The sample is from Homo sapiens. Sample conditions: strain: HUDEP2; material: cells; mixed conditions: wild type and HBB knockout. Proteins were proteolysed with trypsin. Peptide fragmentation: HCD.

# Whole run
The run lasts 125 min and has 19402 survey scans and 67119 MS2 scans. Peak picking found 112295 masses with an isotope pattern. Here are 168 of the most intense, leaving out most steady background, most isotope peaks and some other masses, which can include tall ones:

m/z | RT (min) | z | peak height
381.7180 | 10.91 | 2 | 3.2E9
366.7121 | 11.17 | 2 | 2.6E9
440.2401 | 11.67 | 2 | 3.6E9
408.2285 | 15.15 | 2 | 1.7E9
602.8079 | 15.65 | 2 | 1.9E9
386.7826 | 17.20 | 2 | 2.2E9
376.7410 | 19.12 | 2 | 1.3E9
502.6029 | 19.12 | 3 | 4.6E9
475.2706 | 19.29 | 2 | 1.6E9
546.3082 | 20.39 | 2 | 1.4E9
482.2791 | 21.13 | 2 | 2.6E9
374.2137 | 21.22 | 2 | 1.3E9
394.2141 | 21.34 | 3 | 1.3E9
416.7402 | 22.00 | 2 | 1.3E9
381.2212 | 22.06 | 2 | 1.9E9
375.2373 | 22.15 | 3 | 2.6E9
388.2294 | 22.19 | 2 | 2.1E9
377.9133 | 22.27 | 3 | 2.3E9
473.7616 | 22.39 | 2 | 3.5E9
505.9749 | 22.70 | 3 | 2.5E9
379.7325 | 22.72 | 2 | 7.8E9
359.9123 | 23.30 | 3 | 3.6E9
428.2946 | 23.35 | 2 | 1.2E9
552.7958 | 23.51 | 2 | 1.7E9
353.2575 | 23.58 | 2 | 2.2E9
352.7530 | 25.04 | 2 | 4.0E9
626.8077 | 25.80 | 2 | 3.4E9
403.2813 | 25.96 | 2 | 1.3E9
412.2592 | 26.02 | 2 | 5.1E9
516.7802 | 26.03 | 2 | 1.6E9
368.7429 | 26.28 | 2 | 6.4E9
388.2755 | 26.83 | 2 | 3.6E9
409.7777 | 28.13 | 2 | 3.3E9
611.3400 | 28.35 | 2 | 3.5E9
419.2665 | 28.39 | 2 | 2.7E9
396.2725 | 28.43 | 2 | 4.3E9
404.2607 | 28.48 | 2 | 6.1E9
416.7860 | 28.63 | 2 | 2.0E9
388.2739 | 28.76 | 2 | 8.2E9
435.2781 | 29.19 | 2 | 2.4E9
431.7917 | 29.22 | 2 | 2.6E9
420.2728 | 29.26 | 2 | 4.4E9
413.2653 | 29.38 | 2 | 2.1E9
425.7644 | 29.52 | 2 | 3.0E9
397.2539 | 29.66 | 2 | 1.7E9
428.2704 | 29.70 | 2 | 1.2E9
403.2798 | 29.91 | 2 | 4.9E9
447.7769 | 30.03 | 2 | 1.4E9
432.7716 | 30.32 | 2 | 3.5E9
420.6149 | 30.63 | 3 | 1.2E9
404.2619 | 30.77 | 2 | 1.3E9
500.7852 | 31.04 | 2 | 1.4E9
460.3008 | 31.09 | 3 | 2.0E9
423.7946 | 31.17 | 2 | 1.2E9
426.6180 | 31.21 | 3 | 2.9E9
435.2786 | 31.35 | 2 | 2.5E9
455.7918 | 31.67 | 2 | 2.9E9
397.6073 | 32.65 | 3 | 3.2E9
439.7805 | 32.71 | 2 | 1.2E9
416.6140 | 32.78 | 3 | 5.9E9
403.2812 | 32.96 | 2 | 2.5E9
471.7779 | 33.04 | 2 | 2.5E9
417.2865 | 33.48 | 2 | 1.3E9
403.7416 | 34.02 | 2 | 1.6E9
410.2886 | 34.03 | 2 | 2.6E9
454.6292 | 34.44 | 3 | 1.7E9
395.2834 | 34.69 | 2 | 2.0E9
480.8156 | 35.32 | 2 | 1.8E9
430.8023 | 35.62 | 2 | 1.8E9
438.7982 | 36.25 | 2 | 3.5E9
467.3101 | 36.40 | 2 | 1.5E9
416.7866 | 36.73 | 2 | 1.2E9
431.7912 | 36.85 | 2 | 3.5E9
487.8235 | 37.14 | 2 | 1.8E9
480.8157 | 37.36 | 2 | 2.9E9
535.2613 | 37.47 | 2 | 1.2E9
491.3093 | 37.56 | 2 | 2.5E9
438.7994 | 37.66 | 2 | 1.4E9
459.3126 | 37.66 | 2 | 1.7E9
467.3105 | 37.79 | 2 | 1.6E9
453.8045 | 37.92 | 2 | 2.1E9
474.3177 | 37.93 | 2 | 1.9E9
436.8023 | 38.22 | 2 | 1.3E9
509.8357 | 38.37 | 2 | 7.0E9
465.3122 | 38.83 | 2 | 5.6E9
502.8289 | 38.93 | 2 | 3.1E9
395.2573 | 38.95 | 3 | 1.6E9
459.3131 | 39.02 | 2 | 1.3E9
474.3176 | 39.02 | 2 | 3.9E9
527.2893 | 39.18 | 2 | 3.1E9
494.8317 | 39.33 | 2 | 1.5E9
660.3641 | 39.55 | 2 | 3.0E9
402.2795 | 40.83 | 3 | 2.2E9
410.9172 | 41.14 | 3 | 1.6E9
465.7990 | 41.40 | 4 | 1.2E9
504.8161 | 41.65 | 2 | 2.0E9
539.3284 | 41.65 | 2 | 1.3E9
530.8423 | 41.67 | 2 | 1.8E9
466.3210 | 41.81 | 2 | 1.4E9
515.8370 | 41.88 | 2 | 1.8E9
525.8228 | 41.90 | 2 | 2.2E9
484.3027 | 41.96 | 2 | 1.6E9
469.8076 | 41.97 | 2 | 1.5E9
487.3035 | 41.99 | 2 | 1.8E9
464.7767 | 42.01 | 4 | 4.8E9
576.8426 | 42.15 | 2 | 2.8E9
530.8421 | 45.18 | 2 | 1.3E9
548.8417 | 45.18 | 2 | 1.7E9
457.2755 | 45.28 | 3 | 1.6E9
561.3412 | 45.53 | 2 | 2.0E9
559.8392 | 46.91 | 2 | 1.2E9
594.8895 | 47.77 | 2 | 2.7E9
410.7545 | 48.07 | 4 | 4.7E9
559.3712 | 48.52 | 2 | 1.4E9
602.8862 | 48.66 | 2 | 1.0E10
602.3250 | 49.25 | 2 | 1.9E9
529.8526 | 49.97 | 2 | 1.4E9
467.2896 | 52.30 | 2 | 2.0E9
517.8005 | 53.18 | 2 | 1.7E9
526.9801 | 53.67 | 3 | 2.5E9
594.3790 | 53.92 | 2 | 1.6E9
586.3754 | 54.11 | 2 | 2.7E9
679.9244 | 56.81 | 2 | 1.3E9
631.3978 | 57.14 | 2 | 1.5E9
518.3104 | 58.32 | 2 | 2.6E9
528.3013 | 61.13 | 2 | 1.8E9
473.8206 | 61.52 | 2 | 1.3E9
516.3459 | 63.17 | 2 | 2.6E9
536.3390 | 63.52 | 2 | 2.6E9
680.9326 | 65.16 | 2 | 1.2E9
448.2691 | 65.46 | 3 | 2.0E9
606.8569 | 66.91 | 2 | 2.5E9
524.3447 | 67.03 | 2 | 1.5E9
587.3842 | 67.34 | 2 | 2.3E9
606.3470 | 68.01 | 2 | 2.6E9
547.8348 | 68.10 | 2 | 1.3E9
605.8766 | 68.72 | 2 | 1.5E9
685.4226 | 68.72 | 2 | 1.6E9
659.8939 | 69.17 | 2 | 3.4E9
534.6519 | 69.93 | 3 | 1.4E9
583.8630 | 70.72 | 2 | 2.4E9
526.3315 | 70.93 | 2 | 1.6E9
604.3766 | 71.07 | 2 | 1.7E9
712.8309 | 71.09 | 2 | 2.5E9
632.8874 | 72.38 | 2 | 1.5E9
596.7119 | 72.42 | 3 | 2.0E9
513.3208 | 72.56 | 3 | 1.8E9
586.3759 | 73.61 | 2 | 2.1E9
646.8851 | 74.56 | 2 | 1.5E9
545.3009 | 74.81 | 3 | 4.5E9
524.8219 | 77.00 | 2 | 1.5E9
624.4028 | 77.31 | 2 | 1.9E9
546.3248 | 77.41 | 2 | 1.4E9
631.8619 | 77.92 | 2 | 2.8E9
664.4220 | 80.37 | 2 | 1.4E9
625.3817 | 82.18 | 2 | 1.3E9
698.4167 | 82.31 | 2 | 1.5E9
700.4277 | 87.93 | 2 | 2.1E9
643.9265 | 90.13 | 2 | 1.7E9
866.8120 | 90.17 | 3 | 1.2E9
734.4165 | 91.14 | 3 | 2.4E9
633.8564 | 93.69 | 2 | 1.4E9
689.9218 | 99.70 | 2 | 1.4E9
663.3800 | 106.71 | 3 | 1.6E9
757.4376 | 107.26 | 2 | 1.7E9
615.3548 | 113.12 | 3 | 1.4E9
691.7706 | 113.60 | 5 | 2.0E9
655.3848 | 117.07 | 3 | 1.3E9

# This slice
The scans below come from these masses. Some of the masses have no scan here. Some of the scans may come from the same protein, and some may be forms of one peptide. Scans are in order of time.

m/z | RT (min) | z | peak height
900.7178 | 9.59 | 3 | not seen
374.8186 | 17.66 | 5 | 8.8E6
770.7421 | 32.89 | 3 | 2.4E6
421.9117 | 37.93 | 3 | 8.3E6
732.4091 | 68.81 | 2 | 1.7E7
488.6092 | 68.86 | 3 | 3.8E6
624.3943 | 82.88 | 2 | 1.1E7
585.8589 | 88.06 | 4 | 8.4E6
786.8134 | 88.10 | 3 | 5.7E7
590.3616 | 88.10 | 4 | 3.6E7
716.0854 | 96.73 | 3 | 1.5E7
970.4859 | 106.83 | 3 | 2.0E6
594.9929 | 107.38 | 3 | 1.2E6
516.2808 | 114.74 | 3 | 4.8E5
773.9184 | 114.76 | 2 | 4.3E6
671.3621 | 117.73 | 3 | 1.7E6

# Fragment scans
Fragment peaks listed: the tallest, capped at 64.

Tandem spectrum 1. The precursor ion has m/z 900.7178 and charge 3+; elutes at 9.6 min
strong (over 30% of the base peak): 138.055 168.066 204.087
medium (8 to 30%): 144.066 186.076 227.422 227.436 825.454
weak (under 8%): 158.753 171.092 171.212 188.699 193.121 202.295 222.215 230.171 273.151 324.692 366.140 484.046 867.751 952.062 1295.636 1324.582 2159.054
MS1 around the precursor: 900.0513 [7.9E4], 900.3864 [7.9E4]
Proposed peptides: none found

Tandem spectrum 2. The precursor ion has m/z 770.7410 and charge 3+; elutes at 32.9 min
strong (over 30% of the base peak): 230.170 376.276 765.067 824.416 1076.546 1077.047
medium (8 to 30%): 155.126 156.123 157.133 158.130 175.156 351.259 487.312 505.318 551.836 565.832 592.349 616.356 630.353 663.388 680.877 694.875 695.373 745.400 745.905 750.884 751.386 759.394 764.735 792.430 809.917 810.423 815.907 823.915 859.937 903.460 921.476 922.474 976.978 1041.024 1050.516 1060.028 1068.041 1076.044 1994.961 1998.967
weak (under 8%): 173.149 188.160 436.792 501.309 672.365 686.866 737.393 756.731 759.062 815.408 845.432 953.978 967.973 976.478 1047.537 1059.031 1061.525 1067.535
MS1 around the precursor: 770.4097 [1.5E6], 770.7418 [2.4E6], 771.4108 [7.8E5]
Proposed peptides:
  [TMT6plex]-K[TMT6plex]REEEEEEEASEK[TMT6plex] at M+1 - 99%
Peak labels:
376.276 y(1)
505.318 y(2)
592.349 y(3)
663.388 y(4)
792.430 y(5)
921.476 y(6)
1050.516 y(7)
436.792 b(3)^2
501.309 b(4)^2
565.832 b(5)^2
630.353 b(6)^2
694.875 b(7)^2
759.394 b(8)^2
823.915 b(9)^2
487.312 y(2)-18
903.460 y(6)-18
750.884 b(8)-17^2
815.408 b(9)-17^2
764.735 parent-17^3
230.170 intact tag
695.373 b(7)^2 isotope
751.386 b(8)-17^2 isotope
765.067 parent-17^3 isotope
815.907 b(9)-17^2 isotope
824.416 b(9)^2 isotope
922.474 y(6) isotope

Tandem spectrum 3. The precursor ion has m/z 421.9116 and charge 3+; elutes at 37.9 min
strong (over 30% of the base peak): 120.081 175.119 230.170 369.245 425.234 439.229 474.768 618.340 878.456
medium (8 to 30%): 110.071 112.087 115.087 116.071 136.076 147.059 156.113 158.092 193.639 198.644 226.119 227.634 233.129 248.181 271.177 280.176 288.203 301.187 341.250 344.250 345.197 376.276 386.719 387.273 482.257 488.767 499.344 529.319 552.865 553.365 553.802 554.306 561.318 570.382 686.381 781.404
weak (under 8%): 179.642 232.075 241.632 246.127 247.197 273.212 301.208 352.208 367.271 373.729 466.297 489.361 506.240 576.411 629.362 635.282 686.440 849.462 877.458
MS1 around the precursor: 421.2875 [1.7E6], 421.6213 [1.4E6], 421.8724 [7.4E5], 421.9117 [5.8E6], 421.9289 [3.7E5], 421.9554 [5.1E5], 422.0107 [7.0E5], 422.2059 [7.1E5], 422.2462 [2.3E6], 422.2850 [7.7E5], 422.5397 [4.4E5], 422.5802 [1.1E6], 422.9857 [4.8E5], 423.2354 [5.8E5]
Proposed peptides:
  [+229.1629]-RPYGC[+71.0371]VLR - 90%
Peak labels:
175.119 y(1)
288.203 y(2)
387.273 y(3)
561.318 y(4)
618.340 y(5)
781.404 y(6)
878.456 y(7)
193.639 b(1)^2
352.208 b(4)^2
877.458 b(5)
439.229 b(5)^2
488.767 b(6)^2
158.092 y(1)-17
271.177 y(2)-17
466.297 b(2)-17
629.362 b(3)-17
686.381 b(4)-17
849.462 a(5)
112.087 imm(R-17)
136.076 imm(Y)
230.170 intact tag

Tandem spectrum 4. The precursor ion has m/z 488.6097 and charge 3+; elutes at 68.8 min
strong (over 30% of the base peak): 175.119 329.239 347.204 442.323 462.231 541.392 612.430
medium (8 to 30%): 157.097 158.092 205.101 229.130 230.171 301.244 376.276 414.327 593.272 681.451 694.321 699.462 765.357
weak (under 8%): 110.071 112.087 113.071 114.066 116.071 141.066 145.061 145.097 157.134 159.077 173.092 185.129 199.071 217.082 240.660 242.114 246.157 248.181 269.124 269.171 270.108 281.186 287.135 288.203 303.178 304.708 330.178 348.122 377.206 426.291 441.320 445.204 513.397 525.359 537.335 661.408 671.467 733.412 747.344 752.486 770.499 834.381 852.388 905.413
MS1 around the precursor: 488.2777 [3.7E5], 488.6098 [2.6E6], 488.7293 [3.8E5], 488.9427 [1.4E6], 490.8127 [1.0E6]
Proposed peptides:
  [TMT6plex]-VLVASATMDTAR - 99%
Peak labels:
175.119 y(1)
246.157 y(2)
347.204 y(3)
462.231 y(4)
593.272 y(5)
694.321 y(6)
765.357 y(7)
852.388 y(8)
329.239 b(1)
442.323 b(2)
541.392 b(3)
612.430 b(4)
699.462 b(5)
770.499 b(6)
158.092 y(1)-17
229.130 y(2)-17
330.178 y(3)-17
445.204 y(4)-17
747.344 y(7)-18
834.381 y(8)-18
905.413 y(9)-18
681.451 b(5)-18
752.486 b(6)-18
301.244 a(1)
414.327 a(2)
513.397 a(3)
671.467 a(5)
141.066 int(AS-18)
145.097 int(AT-28)
159.077 int(AS)
173.092 int(AT)
199.071 int(DT-18)
217.082 int(DT)
348.122 int(TMD)
112.087 imm(R-17)
230.171 intact tag

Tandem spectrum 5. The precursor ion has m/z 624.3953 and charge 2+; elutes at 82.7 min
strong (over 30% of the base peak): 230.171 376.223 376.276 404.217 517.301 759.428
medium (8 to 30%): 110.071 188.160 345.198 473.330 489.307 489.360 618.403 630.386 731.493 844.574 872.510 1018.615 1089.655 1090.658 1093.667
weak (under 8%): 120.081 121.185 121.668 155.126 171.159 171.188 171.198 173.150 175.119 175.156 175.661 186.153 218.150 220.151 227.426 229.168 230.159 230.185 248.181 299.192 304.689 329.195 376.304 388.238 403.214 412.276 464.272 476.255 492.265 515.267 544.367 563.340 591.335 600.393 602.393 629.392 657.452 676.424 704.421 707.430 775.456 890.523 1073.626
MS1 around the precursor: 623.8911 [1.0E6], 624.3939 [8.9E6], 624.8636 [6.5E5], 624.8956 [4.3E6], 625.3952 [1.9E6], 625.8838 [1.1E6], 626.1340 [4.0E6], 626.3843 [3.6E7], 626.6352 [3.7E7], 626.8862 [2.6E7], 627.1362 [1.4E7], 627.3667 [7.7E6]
Proposed peptides:
  [TMT6plex]-DFVLAPK[TMT6plex] - 99%
Peak labels:
376.276 y(1)
473.330 y(2)
544.367 y(3)
657.452 y(4)
345.198 b(1)
492.265 b(2)
591.335 b(3)
704.421 b(4)
775.456 b(5)
872.510 b(6)
464.272 a(2)
563.340 a(3)
676.424 a(4)
120.081 imm(F)
230.171 intact tag

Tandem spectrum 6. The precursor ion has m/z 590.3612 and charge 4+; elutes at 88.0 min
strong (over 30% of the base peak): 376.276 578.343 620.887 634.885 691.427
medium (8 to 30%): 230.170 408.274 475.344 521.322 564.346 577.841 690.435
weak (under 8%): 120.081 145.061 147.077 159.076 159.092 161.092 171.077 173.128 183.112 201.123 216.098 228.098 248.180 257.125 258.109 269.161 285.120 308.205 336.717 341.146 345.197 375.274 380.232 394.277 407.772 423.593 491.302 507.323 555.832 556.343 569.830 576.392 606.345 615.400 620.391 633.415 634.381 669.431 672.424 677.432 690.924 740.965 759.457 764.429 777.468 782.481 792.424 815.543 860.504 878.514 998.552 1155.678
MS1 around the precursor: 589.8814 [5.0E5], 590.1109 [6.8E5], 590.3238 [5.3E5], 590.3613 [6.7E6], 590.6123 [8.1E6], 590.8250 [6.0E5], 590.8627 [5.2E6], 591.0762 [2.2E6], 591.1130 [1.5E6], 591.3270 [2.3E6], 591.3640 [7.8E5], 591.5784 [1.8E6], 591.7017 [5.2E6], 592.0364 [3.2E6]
Proposed peptides:
  [TMT6plex]-DLK[TMT6plex]PENILVTSGGTVK[TMT6plex] - 99%
Peak labels:
376.276 y(1)
475.344 y(2)
576.392 y(3)
633.415 y(4)
690.435 y(5)
777.468 y(6)
878.514 y(7)
345.197 b(1)
815.543 b(3)
408.274 b(3)^2
521.322 b(5)^2
1155.678 b(6)
578.343 b(6)^2
634.885 b(7)^2
691.427 b(8)^2
740.965 b(9)^2
615.400 y(4)-18
308.205 y(4)-18^2
672.424 y(5)-18
336.717 y(5)-18^2
759.457 y(6)-18
380.232 y(6)-18^2
860.504 y(7)-18
569.830 b(6)-17^2
782.481 b(10)-18^2
145.061 int(SG)
159.076 int(GT)
173.128 int(VT-28)
183.112 int(VT-18)
201.123 int(VT)
216.098 int(GGT)
341.146 int(PEN)
230.170 intact tag

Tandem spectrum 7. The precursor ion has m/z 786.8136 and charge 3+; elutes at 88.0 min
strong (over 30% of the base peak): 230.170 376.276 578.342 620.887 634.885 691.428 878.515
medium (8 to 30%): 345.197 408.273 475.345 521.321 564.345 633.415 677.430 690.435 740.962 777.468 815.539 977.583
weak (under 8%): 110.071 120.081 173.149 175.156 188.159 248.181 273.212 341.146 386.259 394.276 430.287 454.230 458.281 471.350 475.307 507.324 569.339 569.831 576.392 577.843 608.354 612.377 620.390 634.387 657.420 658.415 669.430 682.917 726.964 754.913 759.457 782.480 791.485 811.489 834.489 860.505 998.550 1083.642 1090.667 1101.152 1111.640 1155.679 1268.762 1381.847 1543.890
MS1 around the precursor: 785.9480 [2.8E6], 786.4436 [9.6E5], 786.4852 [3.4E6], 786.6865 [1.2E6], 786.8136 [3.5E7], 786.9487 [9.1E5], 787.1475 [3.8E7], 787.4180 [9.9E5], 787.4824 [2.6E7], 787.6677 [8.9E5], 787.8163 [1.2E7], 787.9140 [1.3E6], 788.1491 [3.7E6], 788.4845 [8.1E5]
The same neutral mass as scan 6, in a different charge state and at about the same time. Shared peaks include that scan's b(9)^2, y(1), y(2), y(3), y(4), y(5), y(6) and y(7).
Proposed peptides:
  [TMT6plex]-DLK[TMT6plex]PENILVTSGGTVK[TMT6plex] - 99%
Peak labels:
376.276 y(1)
475.345 y(2)
576.392 y(3)
633.415 y(4)
690.435 y(5)
777.468 y(6)
878.515 y(7)
977.583 y(8)
1090.667 y(9)
1543.890 y(13)
634.387 y(14)^3
345.197 b(1)
458.281 b(2)
815.539 b(3)
408.273 b(3)^2
521.321 b(5)^2
1155.679 b(6)
578.342 b(6)^2
1268.762 b(7)
634.885 b(7)^2
1381.847 b(8)
691.428 b(8)^2
740.962 b(9)^2
791.485 b(10)^2
759.457 y(6)-18
860.505 y(7)-18
569.339 b(6)-18^2
569.831 b(6)-17^2
682.917 b(8)-17^2
782.480 b(10)-18^2
430.287 a(2)
341.146 int(PEN)
454.230 int(PENI)
471.350 int(LK[TMT6plex])
230.170 intact tag

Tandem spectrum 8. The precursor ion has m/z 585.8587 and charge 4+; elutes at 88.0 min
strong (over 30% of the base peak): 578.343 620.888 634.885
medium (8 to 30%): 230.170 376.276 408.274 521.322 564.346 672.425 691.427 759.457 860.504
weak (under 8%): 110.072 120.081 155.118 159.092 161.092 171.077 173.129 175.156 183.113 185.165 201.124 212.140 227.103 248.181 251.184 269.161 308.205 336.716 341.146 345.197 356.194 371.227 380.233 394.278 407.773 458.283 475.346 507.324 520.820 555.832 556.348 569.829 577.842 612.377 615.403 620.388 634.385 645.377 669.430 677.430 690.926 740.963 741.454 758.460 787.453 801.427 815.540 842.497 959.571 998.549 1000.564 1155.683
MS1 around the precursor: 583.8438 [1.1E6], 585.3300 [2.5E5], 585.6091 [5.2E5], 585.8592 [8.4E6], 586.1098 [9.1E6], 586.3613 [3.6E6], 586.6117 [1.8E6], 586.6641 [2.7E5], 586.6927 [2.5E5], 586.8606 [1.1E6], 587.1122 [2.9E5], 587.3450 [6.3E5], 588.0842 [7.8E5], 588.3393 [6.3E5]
Relative to scan 6, this peptide measures about 18.01 Da lighter. Recurring here: that scan's b(5)^2, b(6), b(6)^2, b(7)^2, b(8)^2, b(9)^2, y(1) and y(2). Shifted by that mass: scan 6's y(4) to 615.403, y(5) to 672.425, y(6) to 759.457, y(7) to 860.504.
Proposed peptides:
  [TMT6plex]-DLK[TMT6plex]PENILVTSGGT[Dehydrated]VK[TMT6plex] - 85%
  something unlisted - 15%
Peak labels:
376.276 y(1)
475.346 y(2)
615.403 y(4)
308.205 y(4)^2
672.425 y(5)
336.716 y(5)^2
759.457 y(6)
380.233 y(6)^2
860.504 y(7)
959.571 y(8)
345.197 b(1)
458.283 b(2)
815.540 b(3)
408.274 b(3)^2
521.322 b(5)^2
1155.683 b(6)
578.343 b(6)^2
634.885 b(7)^2
691.427 b(8)^2
740.963 b(9)^2
741.454 y(6)-18
371.227 y(6)-18^2
842.497 y(7)-18
569.829 b(6)-17^2
155.118 int(T[Dehydrated]V-28)
173.129 int(VT-28)
183.113 int(T[Dehydrated]V)
201.124 int(VT)
227.103 int(PE)
341.146 int(PEN)
230.170 intact tag

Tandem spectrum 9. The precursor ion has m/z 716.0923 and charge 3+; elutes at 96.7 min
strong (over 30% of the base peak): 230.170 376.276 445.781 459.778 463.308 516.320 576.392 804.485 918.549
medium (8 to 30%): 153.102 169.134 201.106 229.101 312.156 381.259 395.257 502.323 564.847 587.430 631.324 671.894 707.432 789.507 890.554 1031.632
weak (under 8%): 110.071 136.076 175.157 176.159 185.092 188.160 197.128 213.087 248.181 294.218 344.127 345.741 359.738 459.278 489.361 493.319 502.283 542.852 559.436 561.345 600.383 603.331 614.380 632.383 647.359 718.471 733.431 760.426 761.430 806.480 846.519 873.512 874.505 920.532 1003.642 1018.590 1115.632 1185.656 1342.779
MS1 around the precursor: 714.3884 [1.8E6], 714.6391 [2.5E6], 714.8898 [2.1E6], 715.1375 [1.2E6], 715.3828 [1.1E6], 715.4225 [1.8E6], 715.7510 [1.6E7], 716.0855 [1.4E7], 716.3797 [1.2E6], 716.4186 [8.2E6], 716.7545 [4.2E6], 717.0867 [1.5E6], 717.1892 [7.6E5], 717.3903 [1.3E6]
Proposed peptides:
  [TMT6plex]-K[TMT6plex]MAELPVDPMLSK[TMT6plex] - 99%
Peak labels:
376.276 y(1)
463.308 y(2)
576.392 y(3)
707.432 y(4)
804.485 y(5)
1018.590 y(7)
1115.632 y(8)
587.430 b(1)
294.218 b(1)^2
718.471 b(2)
359.738 b(2)^2
789.507 b(3)
395.257 b(3)^2
918.549 b(4)
459.778 b(4)^2
1031.632 b(5)
516.320 b(5)^2
564.847 b(6)^2
614.380 b(7)^2
1342.779 b(8)
671.894 b(8)^2
559.436 a(1)
890.554 a(4)
1003.642 a(5)
169.134 int(PV-28)
185.092 int(DP-28)
197.128 int(PV)
201.106 int(PM-28)
213.087 int(DP)
229.101 int(PM)
312.156 int(PVD)
344.127 int(DPM)
230.170 intact tag

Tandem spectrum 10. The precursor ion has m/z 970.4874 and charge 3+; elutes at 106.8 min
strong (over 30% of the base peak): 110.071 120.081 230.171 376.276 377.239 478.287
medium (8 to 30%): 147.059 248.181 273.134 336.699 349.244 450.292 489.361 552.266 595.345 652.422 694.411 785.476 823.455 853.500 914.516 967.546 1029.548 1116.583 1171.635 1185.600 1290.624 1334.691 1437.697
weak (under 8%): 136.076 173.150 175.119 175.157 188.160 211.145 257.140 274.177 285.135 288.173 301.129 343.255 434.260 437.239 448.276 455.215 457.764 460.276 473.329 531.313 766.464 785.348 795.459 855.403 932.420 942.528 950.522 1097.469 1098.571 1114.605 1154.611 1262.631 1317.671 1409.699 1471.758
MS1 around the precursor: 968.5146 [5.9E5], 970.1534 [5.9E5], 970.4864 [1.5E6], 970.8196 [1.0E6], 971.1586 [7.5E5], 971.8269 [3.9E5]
Proposed peptides:
  [+229.1629]-FTPPLEDSC[+71.0371]FHYGFNSNYLK[+229.1629] at M+1 - 90%
Peak labels:
376.276 y(1)
489.361 y(2)
652.422 y(3)
766.464 y(4)
853.500 y(5)
967.546 y(6)
1114.605 y(7)
1171.635 y(8)
1334.691 y(9)
1471.758 y(10)
377.239 b(1)
478.287 b(2)
785.476 b(5)
914.516 b(6)
1029.548 b(7)
1116.583 b(8)
1290.624 b(9)
1437.697 b(10)
950.522 y(6)-17
1154.611 y(8)-17
1317.671 y(9)-17
460.276 b(2)-18
1098.571 b(8)-18
349.244 a(1)
450.292 a(2)
1262.631 a(9)
1409.699 a(10)
211.145 int(PL)
257.140 int(FH-28)
273.134 int(HY-28)
285.135 int(FH)
301.129 int(HY)
437.239 int(PPLE)
455.215 int(PLED)
552.266 int(PPLED)
110.071 imm(H)
120.081 imm(F)
136.076 imm(Y)
230.171 intact tag

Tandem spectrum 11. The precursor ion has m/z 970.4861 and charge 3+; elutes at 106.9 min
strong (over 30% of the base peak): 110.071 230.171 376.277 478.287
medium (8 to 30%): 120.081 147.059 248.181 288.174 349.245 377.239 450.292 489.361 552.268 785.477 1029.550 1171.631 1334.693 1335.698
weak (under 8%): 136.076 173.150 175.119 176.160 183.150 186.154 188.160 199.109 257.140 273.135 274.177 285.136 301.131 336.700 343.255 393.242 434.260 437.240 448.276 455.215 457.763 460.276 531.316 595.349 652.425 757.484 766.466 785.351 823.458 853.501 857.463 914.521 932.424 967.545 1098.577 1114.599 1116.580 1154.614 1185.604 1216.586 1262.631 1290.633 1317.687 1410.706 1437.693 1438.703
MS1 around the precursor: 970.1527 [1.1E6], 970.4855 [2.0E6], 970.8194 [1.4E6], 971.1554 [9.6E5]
Proposed peptides:
  [+229.1629]-FTPPLEDSC[+71.0371]FHYGFNSNYLK[+229.1629] at M+1 - 90%
Peak labels:
376.277 y(1)
489.361 y(2)
652.425 y(3)
766.466 y(4)
853.501 y(5)
967.545 y(6)
1114.599 y(7)
1171.631 y(8)
1334.693 y(9)
377.239 b(1)
478.287 b(2)
785.477 b(5)
914.521 b(6)
1029.550 b(7)
1116.580 b(8)
1290.633 b(9)
1437.693 b(10)
1154.614 y(8)-17
460.276 b(2)-18
1098.577 b(8)-18
349.245 a(1)
450.292 a(2)
757.484 a(5)
1262.631 a(9)
199.109 int(TP)
257.140 int(FH-28)
273.135 int(HY-28)
285.136 int(FH)
301.131 int(HY)
437.240 int(PPLE)
455.215 int(PLED)
552.268 int(PPLED)
110.071 imm(H)
120.081 imm(F)
136.076 imm(Y)
230.171 intact tag
1335.698 y(9) isotope
1438.703 b(10) isotope

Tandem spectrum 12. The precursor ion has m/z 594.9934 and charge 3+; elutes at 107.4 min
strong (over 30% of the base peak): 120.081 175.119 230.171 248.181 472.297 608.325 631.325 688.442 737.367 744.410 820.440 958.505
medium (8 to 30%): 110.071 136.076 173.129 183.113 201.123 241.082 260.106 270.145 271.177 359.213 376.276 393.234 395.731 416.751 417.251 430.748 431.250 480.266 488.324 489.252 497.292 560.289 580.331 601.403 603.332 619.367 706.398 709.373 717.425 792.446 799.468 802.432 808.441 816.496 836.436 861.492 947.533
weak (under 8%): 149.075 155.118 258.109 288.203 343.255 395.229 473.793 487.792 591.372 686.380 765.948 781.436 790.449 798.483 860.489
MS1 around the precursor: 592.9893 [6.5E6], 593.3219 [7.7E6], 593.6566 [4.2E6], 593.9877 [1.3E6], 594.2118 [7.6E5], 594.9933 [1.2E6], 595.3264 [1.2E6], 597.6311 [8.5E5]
Proposed peptides:
  [TMT6plex]-YSQEVMQSLSILR - 99%
Peak labels:
175.119 y(1)
288.203 y(2)
488.324 y(4)
601.403 y(5)
688.442 y(6)
816.496 y(7)
947.533 y(8)
393.234 b(1)
480.266 b(2)
608.325 b(3)
737.367 b(4)
836.436 b(5)
271.177 y(2)-17
798.483 y(7)-18
799.468 y(7)-17
580.331 a(3)
709.373 a(4)
808.441 a(5)
136.076 imm(Y)
230.171 intact tag

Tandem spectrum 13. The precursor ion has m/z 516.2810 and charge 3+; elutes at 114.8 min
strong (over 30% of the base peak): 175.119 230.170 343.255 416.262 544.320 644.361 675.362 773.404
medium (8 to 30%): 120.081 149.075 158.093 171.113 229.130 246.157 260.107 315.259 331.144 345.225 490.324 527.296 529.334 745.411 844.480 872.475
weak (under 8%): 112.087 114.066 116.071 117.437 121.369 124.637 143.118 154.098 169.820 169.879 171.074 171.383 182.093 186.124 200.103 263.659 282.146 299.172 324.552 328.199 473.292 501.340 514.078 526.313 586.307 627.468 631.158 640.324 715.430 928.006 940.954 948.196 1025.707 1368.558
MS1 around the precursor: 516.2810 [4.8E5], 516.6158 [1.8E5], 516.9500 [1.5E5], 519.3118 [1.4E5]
Proposed peptides:
  [TMT6plex]-LWDEVMQAVAR - 99%
Peak labels:
175.119 y(1)
246.157 y(2)
345.225 y(3)
416.262 y(4)
544.320 y(5)
675.362 y(6)
343.255 b(1)
529.334 b(2)
644.361 b(3)
773.404 b(4)
872.475 b(5)
158.093 y(1)-17
229.130 y(2)-17
328.199 y(3)-17
527.296 y(5)-17
315.259 a(1)
501.340 a(2)
745.411 a(4)
844.480 a(5)
143.118 int(AV-28)
171.113 int(AV)
200.103 int(QA)
260.107 int(MQ)
299.172 int(QAV)
331.144 int(MQA)
112.087 imm(R-17)
230.170 intact tag

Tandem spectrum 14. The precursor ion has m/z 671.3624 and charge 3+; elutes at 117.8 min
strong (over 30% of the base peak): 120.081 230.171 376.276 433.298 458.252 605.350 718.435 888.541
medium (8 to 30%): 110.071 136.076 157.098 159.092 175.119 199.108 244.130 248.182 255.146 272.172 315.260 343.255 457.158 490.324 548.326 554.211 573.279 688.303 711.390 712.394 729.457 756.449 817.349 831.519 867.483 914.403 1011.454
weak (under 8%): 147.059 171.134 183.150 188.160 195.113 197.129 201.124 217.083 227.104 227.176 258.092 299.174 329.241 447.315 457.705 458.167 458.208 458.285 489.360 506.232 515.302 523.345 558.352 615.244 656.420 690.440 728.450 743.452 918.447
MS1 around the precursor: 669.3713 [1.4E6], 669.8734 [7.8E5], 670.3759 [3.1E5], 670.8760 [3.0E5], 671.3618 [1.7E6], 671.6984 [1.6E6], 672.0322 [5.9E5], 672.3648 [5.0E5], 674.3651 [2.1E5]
Proposed peptides:
  [TMT6plex]-IFDLIGLPPEDDWPR - 99%
Peak labels:
175.119 y(1)
272.172 y(2)
458.252 y(3)
573.279 y(4)
688.303 y(5)
817.349 y(6)
914.403 y(7)
457.705 y(7)^2
1011.454 y(8)
506.232 y(8)^2
343.255 b(1)
490.324 b(2)
605.350 b(3)
718.435 b(4)
831.519 b(5)
888.541 b(6)
255.146 y(2)-17
315.260 a(1)
690.440 a(4)
195.113 int(PP)
199.108 int(PE-28)
227.104 int(PE)
227.176 int(LI)
457.158 int(PEDD)
554.211 int(PPEDD)
120.081 imm(F)
159.092 imm(W)
230.171 intact tag

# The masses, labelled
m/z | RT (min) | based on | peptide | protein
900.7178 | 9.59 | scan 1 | not assigned | -
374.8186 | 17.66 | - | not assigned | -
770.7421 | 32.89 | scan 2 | [TMT6plex]-K[TMT6plex]REEEEEEEASEK[TMT6plex] at M+1 | DHX16
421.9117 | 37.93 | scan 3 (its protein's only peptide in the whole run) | [+229.1629]-RPYGC[+71.0371]VLR | CD70 (rests on one peptide)
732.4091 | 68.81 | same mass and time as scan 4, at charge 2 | [TMT6plex]-VLVASATMDTAR | DHX16
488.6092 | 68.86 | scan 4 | [TMT6plex]-VLVASATMDTAR | DHX16
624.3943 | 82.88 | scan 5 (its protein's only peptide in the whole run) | [TMT6plex]-DFVLAPK[TMT6plex] | ZBTB3 (rests on one peptide)
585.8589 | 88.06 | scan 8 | [TMT6plex]-DLK[TMT6plex]PENILVTSGGT[Dehydrated]VK[TMT6plex] | CDK4
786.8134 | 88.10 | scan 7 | [TMT6plex]-DLK[TMT6plex]PENILVTSGGTVK[TMT6plex] | CDK4
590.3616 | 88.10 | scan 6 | [TMT6plex]-DLK[TMT6plex]PENILVTSGGTVK[TMT6plex] | CDK4
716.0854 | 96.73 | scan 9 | [TMT6plex]-K[TMT6plex]MAELPVDPMLSK[TMT6plex] | DHX16
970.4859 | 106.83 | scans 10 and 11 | [+229.1629]-FTPPLEDSC[+71.0371]FHYGFNSNYLK[+229.1629] at M+1 | EPHX1
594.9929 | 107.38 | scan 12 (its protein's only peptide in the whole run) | [TMT6plex]-YSQEVMQSLSILR | OTUD7B (rests on one peptide)
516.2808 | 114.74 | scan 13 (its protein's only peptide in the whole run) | [TMT6plex]-LWDEVMQAVAR | TCAF1 (rests on one peptide)
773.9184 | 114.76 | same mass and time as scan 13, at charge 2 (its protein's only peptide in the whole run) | [TMT6plex]-LWDEVMQAVAR | TCAF1 (rests on one peptide)
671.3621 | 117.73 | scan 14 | [TMT6plex]-IFDLIGLPPEDDWPR | CDK4

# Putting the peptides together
- Scans 2, 4 and 9: 3 peptides of Pre-mRNA-splicing factor ATP-dependent RNA helicase DHX16 (DHX16, O60231). These scans cover residues 131-143, 548-559 and 814-826 of its 1041 residues.
- Scans 6, 7, 8 and 14: 2 peptides of Cyclin-dependent kinase 4 (CDK4, P11802). These scans cover residues 140-155 and 226-240 of its 303 residues.